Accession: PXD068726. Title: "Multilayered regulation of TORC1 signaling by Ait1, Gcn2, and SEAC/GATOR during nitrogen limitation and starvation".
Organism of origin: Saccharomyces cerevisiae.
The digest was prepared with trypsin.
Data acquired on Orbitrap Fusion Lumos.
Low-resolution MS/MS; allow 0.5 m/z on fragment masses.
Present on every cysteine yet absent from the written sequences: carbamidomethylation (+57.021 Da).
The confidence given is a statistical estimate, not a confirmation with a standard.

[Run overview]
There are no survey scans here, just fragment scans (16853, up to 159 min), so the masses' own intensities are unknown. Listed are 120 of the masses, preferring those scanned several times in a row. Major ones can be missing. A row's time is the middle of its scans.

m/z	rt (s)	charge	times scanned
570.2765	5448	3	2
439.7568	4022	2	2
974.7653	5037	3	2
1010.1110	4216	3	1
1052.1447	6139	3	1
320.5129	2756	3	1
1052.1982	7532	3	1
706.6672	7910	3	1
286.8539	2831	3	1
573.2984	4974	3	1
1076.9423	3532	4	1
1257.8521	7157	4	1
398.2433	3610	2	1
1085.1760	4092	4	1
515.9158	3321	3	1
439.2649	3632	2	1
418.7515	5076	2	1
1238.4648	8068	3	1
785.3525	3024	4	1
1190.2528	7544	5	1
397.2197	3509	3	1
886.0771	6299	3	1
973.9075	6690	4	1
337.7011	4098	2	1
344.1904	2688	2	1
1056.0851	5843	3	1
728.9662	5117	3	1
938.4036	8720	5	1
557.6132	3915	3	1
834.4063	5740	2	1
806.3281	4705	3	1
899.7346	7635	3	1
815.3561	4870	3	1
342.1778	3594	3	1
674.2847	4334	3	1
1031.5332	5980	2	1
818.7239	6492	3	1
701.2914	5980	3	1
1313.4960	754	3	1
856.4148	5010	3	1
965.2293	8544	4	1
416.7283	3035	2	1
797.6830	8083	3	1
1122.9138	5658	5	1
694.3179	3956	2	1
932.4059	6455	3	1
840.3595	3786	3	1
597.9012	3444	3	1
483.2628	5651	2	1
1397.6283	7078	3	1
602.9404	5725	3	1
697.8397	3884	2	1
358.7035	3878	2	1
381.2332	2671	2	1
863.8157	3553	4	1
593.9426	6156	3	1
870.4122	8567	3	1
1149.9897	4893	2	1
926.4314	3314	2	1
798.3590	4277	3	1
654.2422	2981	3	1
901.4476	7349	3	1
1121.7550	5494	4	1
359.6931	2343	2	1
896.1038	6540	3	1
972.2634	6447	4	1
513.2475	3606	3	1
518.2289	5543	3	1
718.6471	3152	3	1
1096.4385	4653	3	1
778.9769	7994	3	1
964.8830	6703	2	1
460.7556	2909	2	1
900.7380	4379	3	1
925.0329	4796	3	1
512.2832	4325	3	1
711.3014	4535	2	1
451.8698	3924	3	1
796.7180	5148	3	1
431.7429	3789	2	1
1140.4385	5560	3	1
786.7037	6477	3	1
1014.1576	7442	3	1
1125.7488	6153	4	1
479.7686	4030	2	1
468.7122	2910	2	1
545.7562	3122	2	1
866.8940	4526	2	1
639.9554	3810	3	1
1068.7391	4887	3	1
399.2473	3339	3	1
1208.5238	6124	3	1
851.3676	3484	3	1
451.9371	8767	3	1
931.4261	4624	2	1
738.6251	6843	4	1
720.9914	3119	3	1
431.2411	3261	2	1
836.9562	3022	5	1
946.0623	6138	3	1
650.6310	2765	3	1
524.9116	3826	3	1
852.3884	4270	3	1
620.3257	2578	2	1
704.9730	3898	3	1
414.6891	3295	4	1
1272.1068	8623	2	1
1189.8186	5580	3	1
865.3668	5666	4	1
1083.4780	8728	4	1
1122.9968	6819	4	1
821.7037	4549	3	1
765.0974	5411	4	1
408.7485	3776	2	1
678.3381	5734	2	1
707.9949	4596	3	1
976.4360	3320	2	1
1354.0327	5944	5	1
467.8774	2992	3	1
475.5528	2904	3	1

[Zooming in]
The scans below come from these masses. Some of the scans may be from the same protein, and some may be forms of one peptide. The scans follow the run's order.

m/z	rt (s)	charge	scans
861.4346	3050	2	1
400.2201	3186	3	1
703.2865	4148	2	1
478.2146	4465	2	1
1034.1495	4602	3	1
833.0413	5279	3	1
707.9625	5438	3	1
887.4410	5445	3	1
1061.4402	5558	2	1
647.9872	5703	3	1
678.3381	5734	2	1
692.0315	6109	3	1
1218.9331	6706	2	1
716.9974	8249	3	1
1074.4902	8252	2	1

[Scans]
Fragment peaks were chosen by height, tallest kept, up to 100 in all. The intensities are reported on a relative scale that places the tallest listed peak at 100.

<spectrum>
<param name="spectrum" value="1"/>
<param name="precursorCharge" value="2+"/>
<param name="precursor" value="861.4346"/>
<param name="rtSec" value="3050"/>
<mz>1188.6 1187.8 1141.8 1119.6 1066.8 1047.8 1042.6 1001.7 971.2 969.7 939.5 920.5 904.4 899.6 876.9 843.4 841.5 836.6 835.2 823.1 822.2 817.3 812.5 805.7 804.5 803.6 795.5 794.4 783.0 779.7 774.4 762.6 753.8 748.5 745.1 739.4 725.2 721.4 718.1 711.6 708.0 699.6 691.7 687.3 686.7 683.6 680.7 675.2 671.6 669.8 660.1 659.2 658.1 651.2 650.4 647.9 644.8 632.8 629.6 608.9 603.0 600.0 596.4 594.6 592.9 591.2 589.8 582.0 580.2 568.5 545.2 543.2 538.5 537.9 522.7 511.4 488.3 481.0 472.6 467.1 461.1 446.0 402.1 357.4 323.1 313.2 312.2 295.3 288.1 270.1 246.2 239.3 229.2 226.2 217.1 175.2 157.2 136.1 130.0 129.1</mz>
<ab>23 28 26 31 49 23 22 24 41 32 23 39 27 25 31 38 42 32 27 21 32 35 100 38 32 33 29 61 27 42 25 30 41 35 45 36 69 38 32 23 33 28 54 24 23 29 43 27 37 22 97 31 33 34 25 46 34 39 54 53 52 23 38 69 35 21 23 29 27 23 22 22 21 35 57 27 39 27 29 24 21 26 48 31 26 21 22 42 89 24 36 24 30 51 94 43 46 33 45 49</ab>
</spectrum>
Assignments: 246.2 is y2, 488.3 is y4, 841.5 is y7, 969.7 is y8, 1066.8 is y9, 718.1 is y12++, 217.1 is b2, 288.1 is b3, 402.1 is b4, 129.1 is y1-H2O, 568.5 is y10-H3PO4++, 270.1 is b3-H2O, 461.1 is a5, 812.5 is p-H3PO4++
Top hit: SEANSS[Phospho]PKPQKLEVK
Reliability: 95%
Competing matches: SEANS[Phospho]SPKPQKLEVK, probability 5%
The peaks do not settle the modification site.

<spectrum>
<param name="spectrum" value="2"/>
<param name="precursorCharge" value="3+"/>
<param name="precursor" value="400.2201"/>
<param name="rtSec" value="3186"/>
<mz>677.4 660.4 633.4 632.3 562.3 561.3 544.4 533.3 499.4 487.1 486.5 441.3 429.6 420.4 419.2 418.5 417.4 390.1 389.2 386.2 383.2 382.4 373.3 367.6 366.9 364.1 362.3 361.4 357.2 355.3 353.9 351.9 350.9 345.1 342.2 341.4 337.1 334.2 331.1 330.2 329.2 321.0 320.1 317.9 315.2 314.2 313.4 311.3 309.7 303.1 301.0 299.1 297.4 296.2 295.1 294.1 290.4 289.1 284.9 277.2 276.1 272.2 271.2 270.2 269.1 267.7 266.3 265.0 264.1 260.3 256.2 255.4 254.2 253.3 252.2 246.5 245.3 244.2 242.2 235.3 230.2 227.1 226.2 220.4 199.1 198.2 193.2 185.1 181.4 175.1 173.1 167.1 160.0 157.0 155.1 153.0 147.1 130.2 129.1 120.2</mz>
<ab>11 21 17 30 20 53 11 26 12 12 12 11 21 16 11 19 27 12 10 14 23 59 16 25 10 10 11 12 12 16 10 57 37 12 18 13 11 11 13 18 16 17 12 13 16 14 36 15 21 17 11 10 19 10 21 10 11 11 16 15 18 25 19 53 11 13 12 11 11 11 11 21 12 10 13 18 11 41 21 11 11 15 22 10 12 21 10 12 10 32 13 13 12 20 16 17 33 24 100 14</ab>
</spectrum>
Assignments: 147.1 is y1, 244.2 is y2, 561.3 is b5, 660.4 is b6, 351.9 is b9+++, 441.3 is y4-H3PO4, 129.1 is a1 or y1-H2O, 270.2 is b2 or y4++, 562.3 is b5 iso1
Top hit: RIFSGVKS[Phospho]PK
Reliability: 85%
Competing matches: RIFS[Phospho]GVKSPK, probability 5%
The peaks do not settle the modification site.

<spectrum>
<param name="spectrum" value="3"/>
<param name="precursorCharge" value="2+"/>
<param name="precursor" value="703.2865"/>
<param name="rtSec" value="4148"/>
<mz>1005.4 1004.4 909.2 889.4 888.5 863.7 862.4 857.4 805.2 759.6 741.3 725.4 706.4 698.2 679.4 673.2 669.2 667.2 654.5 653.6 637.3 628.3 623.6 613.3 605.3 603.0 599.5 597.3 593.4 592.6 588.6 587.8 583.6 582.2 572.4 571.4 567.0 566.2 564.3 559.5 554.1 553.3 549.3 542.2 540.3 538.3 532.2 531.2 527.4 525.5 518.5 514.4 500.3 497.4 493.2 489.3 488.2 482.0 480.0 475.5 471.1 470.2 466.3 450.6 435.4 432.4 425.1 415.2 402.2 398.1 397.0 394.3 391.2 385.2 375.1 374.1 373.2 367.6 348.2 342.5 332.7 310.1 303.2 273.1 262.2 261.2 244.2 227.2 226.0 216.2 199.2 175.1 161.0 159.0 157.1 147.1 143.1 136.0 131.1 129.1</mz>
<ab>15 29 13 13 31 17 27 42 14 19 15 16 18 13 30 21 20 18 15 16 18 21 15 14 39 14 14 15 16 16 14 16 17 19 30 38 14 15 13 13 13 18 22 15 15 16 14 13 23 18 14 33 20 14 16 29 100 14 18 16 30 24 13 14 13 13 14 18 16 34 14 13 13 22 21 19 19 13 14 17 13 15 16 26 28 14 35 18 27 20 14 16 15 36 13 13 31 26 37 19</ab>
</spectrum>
Assignments: 147.1 is y1, 262.2 is y2, 391.2 is y3, 488.2 is y4, 669.2 is y5, 857.4 is y7, 1004.4 is y8, 159.0 is b2, 273.1 is b3, 402.2 is b4, 549.3 is b5, 129.1 is y1-H2O, 470.2 is y4-H2O, 571.4 is y5-H3PO4, 385.2 is b4-NH3, 531.2 is b5-H2O, 532.2 is b5-NH3, 131.1 is a2, 374.1 is y3-NH3 or a4, 489.3 is y4 iso1, 1005.4 is y8 iso1
Top hit: SANEFSTT[Phospho]PEDK
Reliability: 90%
Competing matches: SANEFS[Phospho]TTPEDK, probability 10%
The peaks do not settle the modification site.

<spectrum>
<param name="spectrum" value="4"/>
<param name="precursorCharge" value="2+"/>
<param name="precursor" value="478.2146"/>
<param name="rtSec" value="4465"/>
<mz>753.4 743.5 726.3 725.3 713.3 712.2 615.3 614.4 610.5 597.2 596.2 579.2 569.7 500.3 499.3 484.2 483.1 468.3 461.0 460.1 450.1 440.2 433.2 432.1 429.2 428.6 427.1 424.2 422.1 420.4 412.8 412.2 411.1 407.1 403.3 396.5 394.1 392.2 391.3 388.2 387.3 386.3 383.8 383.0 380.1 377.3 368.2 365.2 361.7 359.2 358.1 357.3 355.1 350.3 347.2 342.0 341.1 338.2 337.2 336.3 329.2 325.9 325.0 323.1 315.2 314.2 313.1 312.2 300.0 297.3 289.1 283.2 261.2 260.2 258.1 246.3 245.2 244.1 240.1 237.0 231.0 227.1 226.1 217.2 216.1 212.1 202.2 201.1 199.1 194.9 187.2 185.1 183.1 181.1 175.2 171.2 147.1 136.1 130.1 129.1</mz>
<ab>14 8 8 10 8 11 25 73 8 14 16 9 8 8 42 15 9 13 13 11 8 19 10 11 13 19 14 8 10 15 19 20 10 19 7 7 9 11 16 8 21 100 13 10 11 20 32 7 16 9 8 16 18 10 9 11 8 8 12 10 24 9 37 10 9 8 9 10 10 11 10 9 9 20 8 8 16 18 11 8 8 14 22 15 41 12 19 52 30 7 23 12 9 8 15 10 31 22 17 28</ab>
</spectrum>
Assignments: 147.1 is y1, 260.2 is y2, 427.1 is y3, 484.2 is y4, 712.2 is y6, 244.1 is b2, 359.2 is b3, 129.1 is y1-H2O, 329.2 is y3-H3PO4, 386.3 is y4-H3PO4, 499.3 is y5-H3PO4, 614.4 is y6-H3PO4, 226.1 is b2-H2O, 341.1 is b3-H2O, 342.0 is b3-NH3, 216.1 is a2, 387.3 is y4-H3PO4 iso1, 500.3 is y5-H3PO4 iso1, 615.3 is y6-H3PO4 iso1
Top hit: NEDLGS[Phospho]LK
Reliability: 99%

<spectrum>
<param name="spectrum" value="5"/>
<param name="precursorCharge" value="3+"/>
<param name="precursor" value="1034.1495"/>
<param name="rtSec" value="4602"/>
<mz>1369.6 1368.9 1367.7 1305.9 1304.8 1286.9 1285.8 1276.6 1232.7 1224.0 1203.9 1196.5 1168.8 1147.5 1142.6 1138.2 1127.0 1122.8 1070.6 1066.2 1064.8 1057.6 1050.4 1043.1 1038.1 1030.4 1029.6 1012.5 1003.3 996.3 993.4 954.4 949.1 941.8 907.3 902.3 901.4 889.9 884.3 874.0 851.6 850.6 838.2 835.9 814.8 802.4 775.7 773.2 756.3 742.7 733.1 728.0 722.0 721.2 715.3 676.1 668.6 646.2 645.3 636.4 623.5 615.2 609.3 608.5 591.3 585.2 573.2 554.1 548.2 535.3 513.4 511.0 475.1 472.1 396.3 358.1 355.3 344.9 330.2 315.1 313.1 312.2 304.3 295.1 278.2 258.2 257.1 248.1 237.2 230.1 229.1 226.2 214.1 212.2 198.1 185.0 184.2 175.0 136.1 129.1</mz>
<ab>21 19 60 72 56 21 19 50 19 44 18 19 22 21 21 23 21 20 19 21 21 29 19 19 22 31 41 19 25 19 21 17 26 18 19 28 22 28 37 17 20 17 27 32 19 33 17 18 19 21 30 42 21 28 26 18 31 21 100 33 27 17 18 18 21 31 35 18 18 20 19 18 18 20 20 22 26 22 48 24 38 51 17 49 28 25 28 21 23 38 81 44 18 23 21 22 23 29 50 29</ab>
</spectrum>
Assignments: 175.0 is y1, 548.2 is y4, 645.3 is y5, 901.4 is y7, 1029.6 is y8, 1142.6 is y9, 1367.7 is y11, 728.0 is y12++, 1232.7 is y21++, 1276.6 is y22++, 1304.8 is y23++, 229.1 is b2, 330.2 is b3, 1050.4 is b10, 775.7 is b14++, 1012.5 is y8-NH3, 212.2 is b2-NH3, 312.2 is b3-H2O, 1147.5 is b11-NH3 or y19++, 136.1 is immonium Y, 646.2 is y5 iso1, 1030.4 is y8 iso1, 1368.9 is y11 iso1
Top hit: NNTYGSGNNQNTFHPSPQLQQQPQNMR
Reliability: 99%

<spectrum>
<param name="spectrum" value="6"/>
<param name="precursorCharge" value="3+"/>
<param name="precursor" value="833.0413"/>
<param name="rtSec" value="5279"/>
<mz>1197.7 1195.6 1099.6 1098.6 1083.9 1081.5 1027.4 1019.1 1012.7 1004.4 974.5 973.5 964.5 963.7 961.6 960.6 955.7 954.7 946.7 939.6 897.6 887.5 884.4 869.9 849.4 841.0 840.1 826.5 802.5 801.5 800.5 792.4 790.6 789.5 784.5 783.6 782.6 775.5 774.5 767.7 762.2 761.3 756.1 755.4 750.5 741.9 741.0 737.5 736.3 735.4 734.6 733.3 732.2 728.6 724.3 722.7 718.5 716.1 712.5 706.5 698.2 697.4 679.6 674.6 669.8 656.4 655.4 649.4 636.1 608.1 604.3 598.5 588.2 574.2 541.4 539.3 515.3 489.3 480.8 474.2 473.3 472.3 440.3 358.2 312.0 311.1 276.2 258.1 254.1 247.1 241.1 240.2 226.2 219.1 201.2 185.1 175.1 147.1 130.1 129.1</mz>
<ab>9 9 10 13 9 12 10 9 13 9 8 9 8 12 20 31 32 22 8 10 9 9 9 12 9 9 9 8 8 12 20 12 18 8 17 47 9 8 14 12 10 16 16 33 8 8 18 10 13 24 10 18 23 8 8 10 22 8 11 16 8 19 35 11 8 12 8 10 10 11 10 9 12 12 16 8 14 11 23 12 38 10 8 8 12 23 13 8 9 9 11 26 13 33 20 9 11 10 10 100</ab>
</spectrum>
Assignments: 175.1 is y1, 473.3 is y4, 588.2 is y5, 735.4 is y6, 960.6 is y8, 656.4 is y11++, 790.6 is y13++, 247.1 is b2, 489.3 is b4, 604.3 is b5, 358.2 is b3-NH3, 1027.4 is b18-H3PO4++, 219.1 is a2, 1004.4 is b9 or y17++, 1012.7 is b17++ or y18-H3PO4++, 474.2 is y4 iso1, 736.3 is y6 iso1, 961.6 is y8 iso1
Top hit: VFKNDESPST[Phospho]PSS[Phospho]PKFDQGLR picked at isotope +1
Reliability: 45%
Competing matches: VFKNDES[Phospho]PSTPSS[Phospho]PKFDQGLR picked at isotope +1, probability 30%; VFKNDESPS[Phospho]TPSS[Phospho]PKFDQGLR picked at isotope +1, probability 15%; VFKNDESPSTPS[Phospho]S[Phospho]PKFDQGLR picked at isotope +1, probability 5%
The peaks do not settle the modification site.

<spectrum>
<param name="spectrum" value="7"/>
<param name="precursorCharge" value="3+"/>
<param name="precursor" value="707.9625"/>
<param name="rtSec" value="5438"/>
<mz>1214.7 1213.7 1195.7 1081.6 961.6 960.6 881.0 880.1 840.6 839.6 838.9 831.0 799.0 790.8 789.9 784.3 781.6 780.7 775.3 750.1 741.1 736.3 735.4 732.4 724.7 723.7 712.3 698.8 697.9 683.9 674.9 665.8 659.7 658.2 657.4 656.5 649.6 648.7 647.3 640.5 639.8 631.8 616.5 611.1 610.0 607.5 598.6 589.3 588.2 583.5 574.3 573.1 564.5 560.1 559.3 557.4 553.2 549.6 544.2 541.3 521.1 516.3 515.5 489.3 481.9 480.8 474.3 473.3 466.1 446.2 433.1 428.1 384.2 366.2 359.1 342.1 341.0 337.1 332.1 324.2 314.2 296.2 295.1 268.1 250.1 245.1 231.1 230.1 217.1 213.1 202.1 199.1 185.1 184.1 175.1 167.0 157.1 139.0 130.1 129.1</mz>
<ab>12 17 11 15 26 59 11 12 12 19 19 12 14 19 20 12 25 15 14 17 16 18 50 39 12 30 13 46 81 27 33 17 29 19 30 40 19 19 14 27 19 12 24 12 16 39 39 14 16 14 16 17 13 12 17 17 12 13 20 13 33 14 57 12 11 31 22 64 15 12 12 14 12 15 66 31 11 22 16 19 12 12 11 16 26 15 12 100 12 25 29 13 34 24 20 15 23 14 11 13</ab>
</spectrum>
Assignments: 175.1 is y1, 473.3 is y4, 735.4 is y6, 960.6 is y8, 480.8 is y8++, 564.5 is y9++, 656.5 is y11++, 838.9 is y14++, 230.1 is b2, 359.1 is b3, 446.2 is b4, 157.1 is y1-H2O, 515.5 is y9-H3PO4++, 697.9 is y12-H3PO4++, 213.1 is b2-NH3, 342.1 is b3-NH3, 202.1 is a2, 607.5 is y11-H3PO4++ or y10++, 474.3 is y4 iso1, 736.3 is y6 iso1, 961.6 is y8 iso1
Top hit: NDESPST[Phospho]PSS[Phospho]PKFDQGLR
Reliability: 85%
Competing matches: NDESPS[Phospho]TPSS[Phospho]PKFDQGLR, probability 10%
The peaks do not settle the modification site.

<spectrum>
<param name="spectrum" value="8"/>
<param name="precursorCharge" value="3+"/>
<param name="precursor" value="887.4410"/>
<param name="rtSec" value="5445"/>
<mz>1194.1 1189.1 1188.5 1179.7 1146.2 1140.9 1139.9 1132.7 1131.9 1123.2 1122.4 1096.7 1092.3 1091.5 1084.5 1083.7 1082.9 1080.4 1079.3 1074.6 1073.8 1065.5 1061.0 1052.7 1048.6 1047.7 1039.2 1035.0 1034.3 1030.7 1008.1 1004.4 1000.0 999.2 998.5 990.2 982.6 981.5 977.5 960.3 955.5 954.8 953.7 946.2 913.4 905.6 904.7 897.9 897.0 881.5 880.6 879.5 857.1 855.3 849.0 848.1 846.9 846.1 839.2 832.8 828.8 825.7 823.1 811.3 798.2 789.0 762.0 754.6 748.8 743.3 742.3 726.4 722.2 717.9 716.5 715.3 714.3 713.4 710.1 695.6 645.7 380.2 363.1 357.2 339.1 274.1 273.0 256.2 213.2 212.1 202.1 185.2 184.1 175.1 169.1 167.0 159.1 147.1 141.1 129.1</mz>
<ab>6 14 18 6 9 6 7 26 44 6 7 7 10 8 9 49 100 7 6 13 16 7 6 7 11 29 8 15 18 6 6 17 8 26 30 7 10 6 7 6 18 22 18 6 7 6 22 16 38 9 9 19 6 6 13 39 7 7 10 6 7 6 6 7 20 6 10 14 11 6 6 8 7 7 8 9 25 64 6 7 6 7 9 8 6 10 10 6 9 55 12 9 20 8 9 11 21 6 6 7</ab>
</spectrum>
Assignments: 175.1 is y1, 713.4 is y7, 357.2 is y7++, 977.5 is y9, 897.0 is y17++, 953.7 is y18++, 1004.4 is y19++, 1047.7 is y20++, 1131.9 is y22++, 879.5 is y9-H3PO4, 762.0 is y15-H3PO4++, 848.1 is y17-H3PO4++, 904.7 is y18-H3PO4++, 998.5 is y20-H3PO4++, 1034.3 is y21-H3PO4++, 169.1 is b2-H2O, 380.2 is b4-H2O, 1194.1 is b25-H3PO4++, 159.1 is a2, 256.2 is a3, 1082.9 is y21++ or y22-H3PO4++, 1188.5 is y23++ or y24-H3PO4++, 714.3 is y7 iso1
Top hit: SVPNPASTLTASQSNARPS[Phospho]PPTAATR picked at isotope +1
Reliability: 75%
Competing matches: SVPNPASTLTASQSN[Deamidated]ARPS[Phospho]PPTAATR, probability 10%; SVPNPASTLTASQ[Deamidated]SNARPS[Phospho]PPTAATR, probability 5%
Deamidation and a 13C precursor both add about 1 Da.

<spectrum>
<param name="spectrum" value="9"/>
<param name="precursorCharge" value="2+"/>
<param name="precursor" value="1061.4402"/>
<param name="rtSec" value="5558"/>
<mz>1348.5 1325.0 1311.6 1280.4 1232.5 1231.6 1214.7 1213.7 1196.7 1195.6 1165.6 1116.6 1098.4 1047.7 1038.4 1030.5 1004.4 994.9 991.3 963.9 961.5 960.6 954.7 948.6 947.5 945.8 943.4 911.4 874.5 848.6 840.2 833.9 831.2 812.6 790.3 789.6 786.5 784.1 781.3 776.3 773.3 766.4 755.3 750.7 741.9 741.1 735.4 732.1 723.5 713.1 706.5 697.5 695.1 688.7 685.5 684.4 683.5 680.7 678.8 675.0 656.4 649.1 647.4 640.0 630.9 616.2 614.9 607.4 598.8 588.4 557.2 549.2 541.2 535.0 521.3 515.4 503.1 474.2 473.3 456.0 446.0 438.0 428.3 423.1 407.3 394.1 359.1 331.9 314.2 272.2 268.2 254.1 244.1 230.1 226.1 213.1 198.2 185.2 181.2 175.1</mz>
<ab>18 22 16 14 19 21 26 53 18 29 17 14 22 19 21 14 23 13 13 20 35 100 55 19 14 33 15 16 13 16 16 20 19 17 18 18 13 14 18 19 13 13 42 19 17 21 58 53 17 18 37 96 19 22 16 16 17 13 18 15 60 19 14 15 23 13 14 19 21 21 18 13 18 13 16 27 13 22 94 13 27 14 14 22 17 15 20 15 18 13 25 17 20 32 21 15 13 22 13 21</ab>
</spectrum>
Assignments: 175.1 is y1, 473.3 is y4, 588.4 is y5, 735.4 is y6, 960.6 is y8, 1311.6 is y11, 656.4 is y11++, 230.1 is b2, 359.1 is b3, 1116.6 is y10-H3PO4, 1213.7 is y11-H3PO4, 213.1 is b2-NH3, 428.3 is b4-H2O, 474.2 is y4 iso1, 961.5 is y8 iso1
Top hit: NDESPST[Phospho]PSS[Phospho]PKFDQGLR
Reliability: 45%
Competing matches: NDESPST[Phospho]PS[Phospho]SPKFDQGLR, probability 35%; NDESPS[Phospho]TPSS[Phospho]PKFDQGLR, probability 5%
The peaks do not settle the modification site.

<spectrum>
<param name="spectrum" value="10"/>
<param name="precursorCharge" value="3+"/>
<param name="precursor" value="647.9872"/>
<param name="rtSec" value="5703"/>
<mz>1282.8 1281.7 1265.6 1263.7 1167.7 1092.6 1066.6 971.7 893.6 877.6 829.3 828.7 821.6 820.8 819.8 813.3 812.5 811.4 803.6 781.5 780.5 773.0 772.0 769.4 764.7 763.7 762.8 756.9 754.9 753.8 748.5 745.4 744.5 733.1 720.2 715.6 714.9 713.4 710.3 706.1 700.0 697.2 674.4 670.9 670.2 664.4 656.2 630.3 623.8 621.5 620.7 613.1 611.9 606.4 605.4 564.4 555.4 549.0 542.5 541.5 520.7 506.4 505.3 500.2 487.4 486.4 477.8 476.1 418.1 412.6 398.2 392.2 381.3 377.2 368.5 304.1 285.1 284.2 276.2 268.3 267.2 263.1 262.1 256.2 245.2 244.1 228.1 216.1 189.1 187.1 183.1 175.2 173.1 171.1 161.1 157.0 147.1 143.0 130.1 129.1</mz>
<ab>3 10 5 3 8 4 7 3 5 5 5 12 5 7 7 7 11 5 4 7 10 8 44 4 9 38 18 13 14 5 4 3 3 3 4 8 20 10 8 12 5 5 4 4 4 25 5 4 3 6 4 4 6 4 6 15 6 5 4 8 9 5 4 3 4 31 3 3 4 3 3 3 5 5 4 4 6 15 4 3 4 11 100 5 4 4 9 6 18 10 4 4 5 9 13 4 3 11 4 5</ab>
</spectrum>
Assignments: 175.2 is y1, 262.1 is y2, 377.2 is y3, 506.4 is y4, 605.4 is y5, 713.4 is y12++, 763.7 is y13++, 877.6 is y15++, 189.1 is b2, 244.1 is y2-H2O, 520.7 is y9-H3PO4++, 564.4 is y10-H3PO4++, 664.4 is y12-H3PO4++, 714.9 is y13-H3PO4++, 754.9 is y13-H2O++, 772.0 is y14-H3PO4++, 828.7 is y15-H3PO4++, 171.1 is b2-H2O, 284.2 is b3-H2O, 398.2 is b4-H2O, 161.1 is a2, 486.4 is y8++ or b9++
Top hit: STINTSLSS[Phospho]PLRVEDSR
Reliability: 95%

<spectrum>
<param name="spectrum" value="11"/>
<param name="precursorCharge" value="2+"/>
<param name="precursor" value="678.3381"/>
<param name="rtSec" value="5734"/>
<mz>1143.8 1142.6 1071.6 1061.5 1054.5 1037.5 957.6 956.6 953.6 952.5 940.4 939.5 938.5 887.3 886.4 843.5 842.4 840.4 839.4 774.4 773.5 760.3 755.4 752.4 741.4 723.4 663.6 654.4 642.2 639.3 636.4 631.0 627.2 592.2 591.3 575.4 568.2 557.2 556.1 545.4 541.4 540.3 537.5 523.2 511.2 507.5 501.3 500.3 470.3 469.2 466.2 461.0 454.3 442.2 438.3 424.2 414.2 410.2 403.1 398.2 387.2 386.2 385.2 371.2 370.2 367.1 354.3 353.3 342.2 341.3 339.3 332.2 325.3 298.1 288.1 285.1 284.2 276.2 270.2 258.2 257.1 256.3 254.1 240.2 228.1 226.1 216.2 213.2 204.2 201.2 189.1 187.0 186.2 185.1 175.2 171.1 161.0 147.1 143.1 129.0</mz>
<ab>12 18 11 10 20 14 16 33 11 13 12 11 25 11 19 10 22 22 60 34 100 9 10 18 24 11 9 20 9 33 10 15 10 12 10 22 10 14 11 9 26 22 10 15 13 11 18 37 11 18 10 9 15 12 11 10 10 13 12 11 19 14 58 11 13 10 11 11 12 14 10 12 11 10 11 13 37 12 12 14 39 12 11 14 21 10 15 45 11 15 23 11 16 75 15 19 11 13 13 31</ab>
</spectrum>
Assignments: 175.2 is y1, 288.1 is y2, 385.2 is y3, 639.3 is y5, 752.4 is y6, 839.4 is y7, 1054.5 is y9, 189.1 is b2, 270.2 is y2-H2O, 454.3 is y4-H3PO4, 654.4 is y6-H3PO4, 741.4 is y7-H3PO4, 842.4 is y8-H3PO4, 956.6 is y9-H3PO4, 1037.5 is y9-NH3, 171.1 is b2-H2O, 284.2 is b3-H2O, 398.2 is b4-H2O, 500.3 is b5-NH3, 161.0 is a2, 386.2 is y3 iso1, 840.4 is y7 iso1, 843.5 is y8-H3PO4 iso1, 957.6 is y9-H3PO4 iso1
Top hit: STINTSLSS[Phospho]PLR
Reliability: 95%

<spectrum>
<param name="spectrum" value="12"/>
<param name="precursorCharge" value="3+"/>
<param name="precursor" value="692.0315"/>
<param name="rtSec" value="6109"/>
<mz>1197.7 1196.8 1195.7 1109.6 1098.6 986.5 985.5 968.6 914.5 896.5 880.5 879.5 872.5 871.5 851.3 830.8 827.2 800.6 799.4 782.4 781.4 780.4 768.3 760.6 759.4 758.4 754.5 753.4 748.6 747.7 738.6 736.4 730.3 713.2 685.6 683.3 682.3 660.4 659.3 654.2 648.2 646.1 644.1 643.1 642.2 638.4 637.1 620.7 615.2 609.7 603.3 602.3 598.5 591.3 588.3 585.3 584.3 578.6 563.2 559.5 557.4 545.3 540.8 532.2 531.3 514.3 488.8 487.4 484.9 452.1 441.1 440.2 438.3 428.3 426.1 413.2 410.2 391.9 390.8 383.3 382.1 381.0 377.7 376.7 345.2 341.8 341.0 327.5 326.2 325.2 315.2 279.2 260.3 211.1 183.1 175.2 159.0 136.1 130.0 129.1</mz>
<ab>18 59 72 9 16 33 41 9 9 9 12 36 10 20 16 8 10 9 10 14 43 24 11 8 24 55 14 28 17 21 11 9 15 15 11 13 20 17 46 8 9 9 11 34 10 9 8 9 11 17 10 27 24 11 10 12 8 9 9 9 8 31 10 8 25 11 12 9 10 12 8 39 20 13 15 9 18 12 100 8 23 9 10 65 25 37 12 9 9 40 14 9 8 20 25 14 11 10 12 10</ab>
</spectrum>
Assignments: 175.2 is y1, 345.2 is y3, 531.3 is y5, 758.4 is y7, 871.5 is y8, 985.5 is y9, 1098.6 is y10, 1195.7 is y11, 598.5 is y11++, 648.2 is y12++, 643.1 is b5, 780.4 is b6, 390.8 is b6++, 879.5 is b7, 488.8 is b8++, 602.3 is b10++, 514.3 is y5-NH3, 682.3 is b6-H3PO4, 341.8 is b6-H3PO4++, 781.4 is b7-H3PO4, 129.1 is a1, 545.3 is b9++ or b5-H3PO4, 136.1 is immonium Y, 532.2 is y5 iso1, 644.1 is b5 iso1, 759.4 is y7 iso1, 782.4 is b7-H3PO4 iso1, 872.5 is y8 iso1, 880.5 is b7 iso1, 986.5 is y9 iso1, 1196.8 is y11 iso1
Top hit: RGS[Phospho]VYHVPLNIVQADAVR
Reliability: 98%

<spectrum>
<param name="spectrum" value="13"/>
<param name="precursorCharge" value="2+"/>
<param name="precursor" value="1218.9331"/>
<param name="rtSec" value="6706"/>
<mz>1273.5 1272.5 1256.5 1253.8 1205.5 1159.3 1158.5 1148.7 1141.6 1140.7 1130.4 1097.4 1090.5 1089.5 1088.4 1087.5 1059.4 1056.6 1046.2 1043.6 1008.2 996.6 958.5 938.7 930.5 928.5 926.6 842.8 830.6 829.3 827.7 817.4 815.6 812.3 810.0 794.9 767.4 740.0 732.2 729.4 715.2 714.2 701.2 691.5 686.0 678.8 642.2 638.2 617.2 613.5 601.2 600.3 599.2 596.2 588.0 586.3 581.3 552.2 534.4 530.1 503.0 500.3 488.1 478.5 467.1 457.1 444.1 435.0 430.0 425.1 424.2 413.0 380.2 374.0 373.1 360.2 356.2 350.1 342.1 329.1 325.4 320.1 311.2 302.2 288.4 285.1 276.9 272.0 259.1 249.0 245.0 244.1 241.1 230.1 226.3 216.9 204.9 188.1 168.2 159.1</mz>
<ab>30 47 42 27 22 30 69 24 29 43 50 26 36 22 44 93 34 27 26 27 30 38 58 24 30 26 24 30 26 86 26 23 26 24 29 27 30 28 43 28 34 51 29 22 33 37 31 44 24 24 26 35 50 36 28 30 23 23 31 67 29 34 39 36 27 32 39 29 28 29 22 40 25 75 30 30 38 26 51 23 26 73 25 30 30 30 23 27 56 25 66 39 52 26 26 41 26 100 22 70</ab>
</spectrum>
Assignments: 204.9 is y1, 320.1 is y2, 435.0 is y3, 530.1 is b4, 812.3 is b6, 1056.6 is b8, 1256.5 is b10, 599.2 is b5-H3PO4, 714.2 is b6-H3PO4, 829.3 is b7-H3PO4, 958.5 is b8-H3PO4, 1087.5 is b9-H3PO4, 1158.5 is b10-H3PO4, 1272.5 is b11-H3PO4, 373.1 is a3, 159.1 is immonium W, 1088.4 is b9-H3PO4 iso1, 1159.3 is b10-H3PO4 iso1, 1273.5 is b11-H3PO4 iso1
Top hit: MRLES[Phospho]DDEEANEDEEEDDW picked at isotope +1
Reliability: 99%

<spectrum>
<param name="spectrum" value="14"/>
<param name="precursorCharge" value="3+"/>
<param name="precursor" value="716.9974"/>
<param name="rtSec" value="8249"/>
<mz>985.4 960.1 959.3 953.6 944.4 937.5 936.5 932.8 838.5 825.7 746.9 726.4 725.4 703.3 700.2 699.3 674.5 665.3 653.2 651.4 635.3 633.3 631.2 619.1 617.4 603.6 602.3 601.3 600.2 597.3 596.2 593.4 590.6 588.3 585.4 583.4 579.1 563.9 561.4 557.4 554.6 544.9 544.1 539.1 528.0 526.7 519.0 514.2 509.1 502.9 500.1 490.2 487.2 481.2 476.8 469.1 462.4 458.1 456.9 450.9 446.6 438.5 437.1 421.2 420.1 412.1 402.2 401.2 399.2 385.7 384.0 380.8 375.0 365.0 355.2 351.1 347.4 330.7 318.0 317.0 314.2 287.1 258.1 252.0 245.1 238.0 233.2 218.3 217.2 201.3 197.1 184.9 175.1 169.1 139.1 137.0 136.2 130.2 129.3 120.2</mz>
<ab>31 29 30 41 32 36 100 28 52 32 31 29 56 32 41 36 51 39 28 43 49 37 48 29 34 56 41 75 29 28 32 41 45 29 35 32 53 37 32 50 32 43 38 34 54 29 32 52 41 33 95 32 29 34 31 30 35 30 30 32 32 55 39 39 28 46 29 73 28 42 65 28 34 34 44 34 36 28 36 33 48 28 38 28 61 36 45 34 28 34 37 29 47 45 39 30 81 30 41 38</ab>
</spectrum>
Assignments: 175.1 is y1, 401.2 is y3, 514.2 is y4, 601.3 is y5, 936.5 is y8, 635.3 is b12++, 287.1 is y2-NH3, 420.1 is b9-H3PO4++, 725.4 is b8-H3PO4 or b14-H3PO4++, 120.2 is immonium F, 136.2 is immonium Y, 937.5 is y8 iso1
Top hit: S[Phospho]PAISSAELFEGYDSLPER picked at isotope +1
Reliability: 65%
Competing matches: SPAISSAELFEGY[Phospho]DSLPER picked at isotope +1, probability 15%; SPAIS[Phospho]SAELFEGYDSLPER picked at isotope +1, probability 5%
The peaks do not settle the modification site.

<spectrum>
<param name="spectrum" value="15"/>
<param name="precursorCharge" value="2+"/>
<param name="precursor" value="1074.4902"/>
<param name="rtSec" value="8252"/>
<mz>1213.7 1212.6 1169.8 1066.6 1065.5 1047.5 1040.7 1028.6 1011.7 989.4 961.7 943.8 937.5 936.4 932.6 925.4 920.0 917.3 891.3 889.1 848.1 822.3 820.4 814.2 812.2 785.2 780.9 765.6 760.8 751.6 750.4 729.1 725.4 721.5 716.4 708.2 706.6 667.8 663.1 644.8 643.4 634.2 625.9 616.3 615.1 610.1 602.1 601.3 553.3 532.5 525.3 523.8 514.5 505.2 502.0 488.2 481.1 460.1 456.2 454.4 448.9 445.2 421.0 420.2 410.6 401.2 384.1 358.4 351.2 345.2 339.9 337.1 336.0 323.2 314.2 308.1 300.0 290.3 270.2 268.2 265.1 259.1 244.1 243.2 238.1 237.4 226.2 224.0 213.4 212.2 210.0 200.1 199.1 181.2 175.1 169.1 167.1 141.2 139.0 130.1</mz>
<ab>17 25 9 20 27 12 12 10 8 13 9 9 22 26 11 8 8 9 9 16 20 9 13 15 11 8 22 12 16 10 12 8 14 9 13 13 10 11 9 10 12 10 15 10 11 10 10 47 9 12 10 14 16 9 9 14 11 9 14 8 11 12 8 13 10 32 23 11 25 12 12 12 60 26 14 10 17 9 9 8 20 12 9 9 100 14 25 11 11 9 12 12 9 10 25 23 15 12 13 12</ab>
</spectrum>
Assignments: 175.1 is y1, 401.2 is y3, 601.3 is y5, 716.4 is y6, 1212.6 is y10, 265.1 is b2, 336.0 is b3, 384.1 is y3-NH3, 1047.5 is y9-H2O, 167.1 is b2-H3PO4, 238.1 is b3-H3PO4, 351.2 is b4-H3PO4, 525.3 is b6-H3PO4, 725.4 is b8-H3PO4, 308.1 is a3, 936.4 is b9 or y8, 602.1 is y5 iso1, 1213.7 is y10 iso1
Top hit: S[Phospho]PAISSAELFEGYDSLPER
Reliability: 99%

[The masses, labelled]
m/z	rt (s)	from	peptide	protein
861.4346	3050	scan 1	SEANSS[Phospho]PKPQKLEVK (site uncertain)	SKG3
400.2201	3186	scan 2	RIFSGVKS[Phospho]PK (site uncertain)	SKG3
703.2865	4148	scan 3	SANEFSTT[Phospho]PEDK (site uncertain)	SKG3
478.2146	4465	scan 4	NEDLGS[Phospho]LK	SKG3
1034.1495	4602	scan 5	NNTYGSGNNQNTFHPSPQLQQQPQNMR	SKG3
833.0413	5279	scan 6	VFKNDESPST[Phospho]PSS[Phospho]PKFDQGLR picked at isotope +1 (site uncertain)	SKG3
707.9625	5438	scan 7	NDESPST[Phospho]PSS[Phospho]PKFDQGLR (site uncertain)	SKG3
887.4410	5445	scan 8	SVPNPASTLTASQSNARPS[Phospho]PPTAATR picked at isotope +1 (uncertain)	MYO5
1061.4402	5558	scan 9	NDESPST[Phospho]PSS[Phospho]PKFDQGLR (site uncertain)	SKG3
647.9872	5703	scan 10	STINTSLSS[Phospho]PLRVEDSR	SKG3
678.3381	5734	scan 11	STINTSLSS[Phospho]PLR	SKG3
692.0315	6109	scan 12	RGS[Phospho]VYHVPLNIVQADAVR	MYO5
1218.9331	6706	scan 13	MRLES[Phospho]DDEEANEDEEEDDW picked at isotope +1	MYO5
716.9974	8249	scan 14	S[Phospho]PAISSAELFEGYDSLPER picked at isotope +1 (site uncertain)	SKG3
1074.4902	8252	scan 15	S[Phospho]PAISSAELFEGYDSLPER	SKG3

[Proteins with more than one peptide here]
- Scans 1, 2, 3, 4, 5, 6, 7, 9, 10, 11, 14 and 15: 10 peptides of Protein SKG3 (SKG3, Q06315). These scans cover residues 3-12, 19-39, 466-484, 592-603, 628-642, 676-692, 696-703 and 939-965 of its 1026 residues.
- Scans 8, 12 and 13: 3 peptides of Myosin-5 (MYO5, Q04439). These scans cover residues 355-372, 1027-1052 and 1201-1219 of its 1219 residues.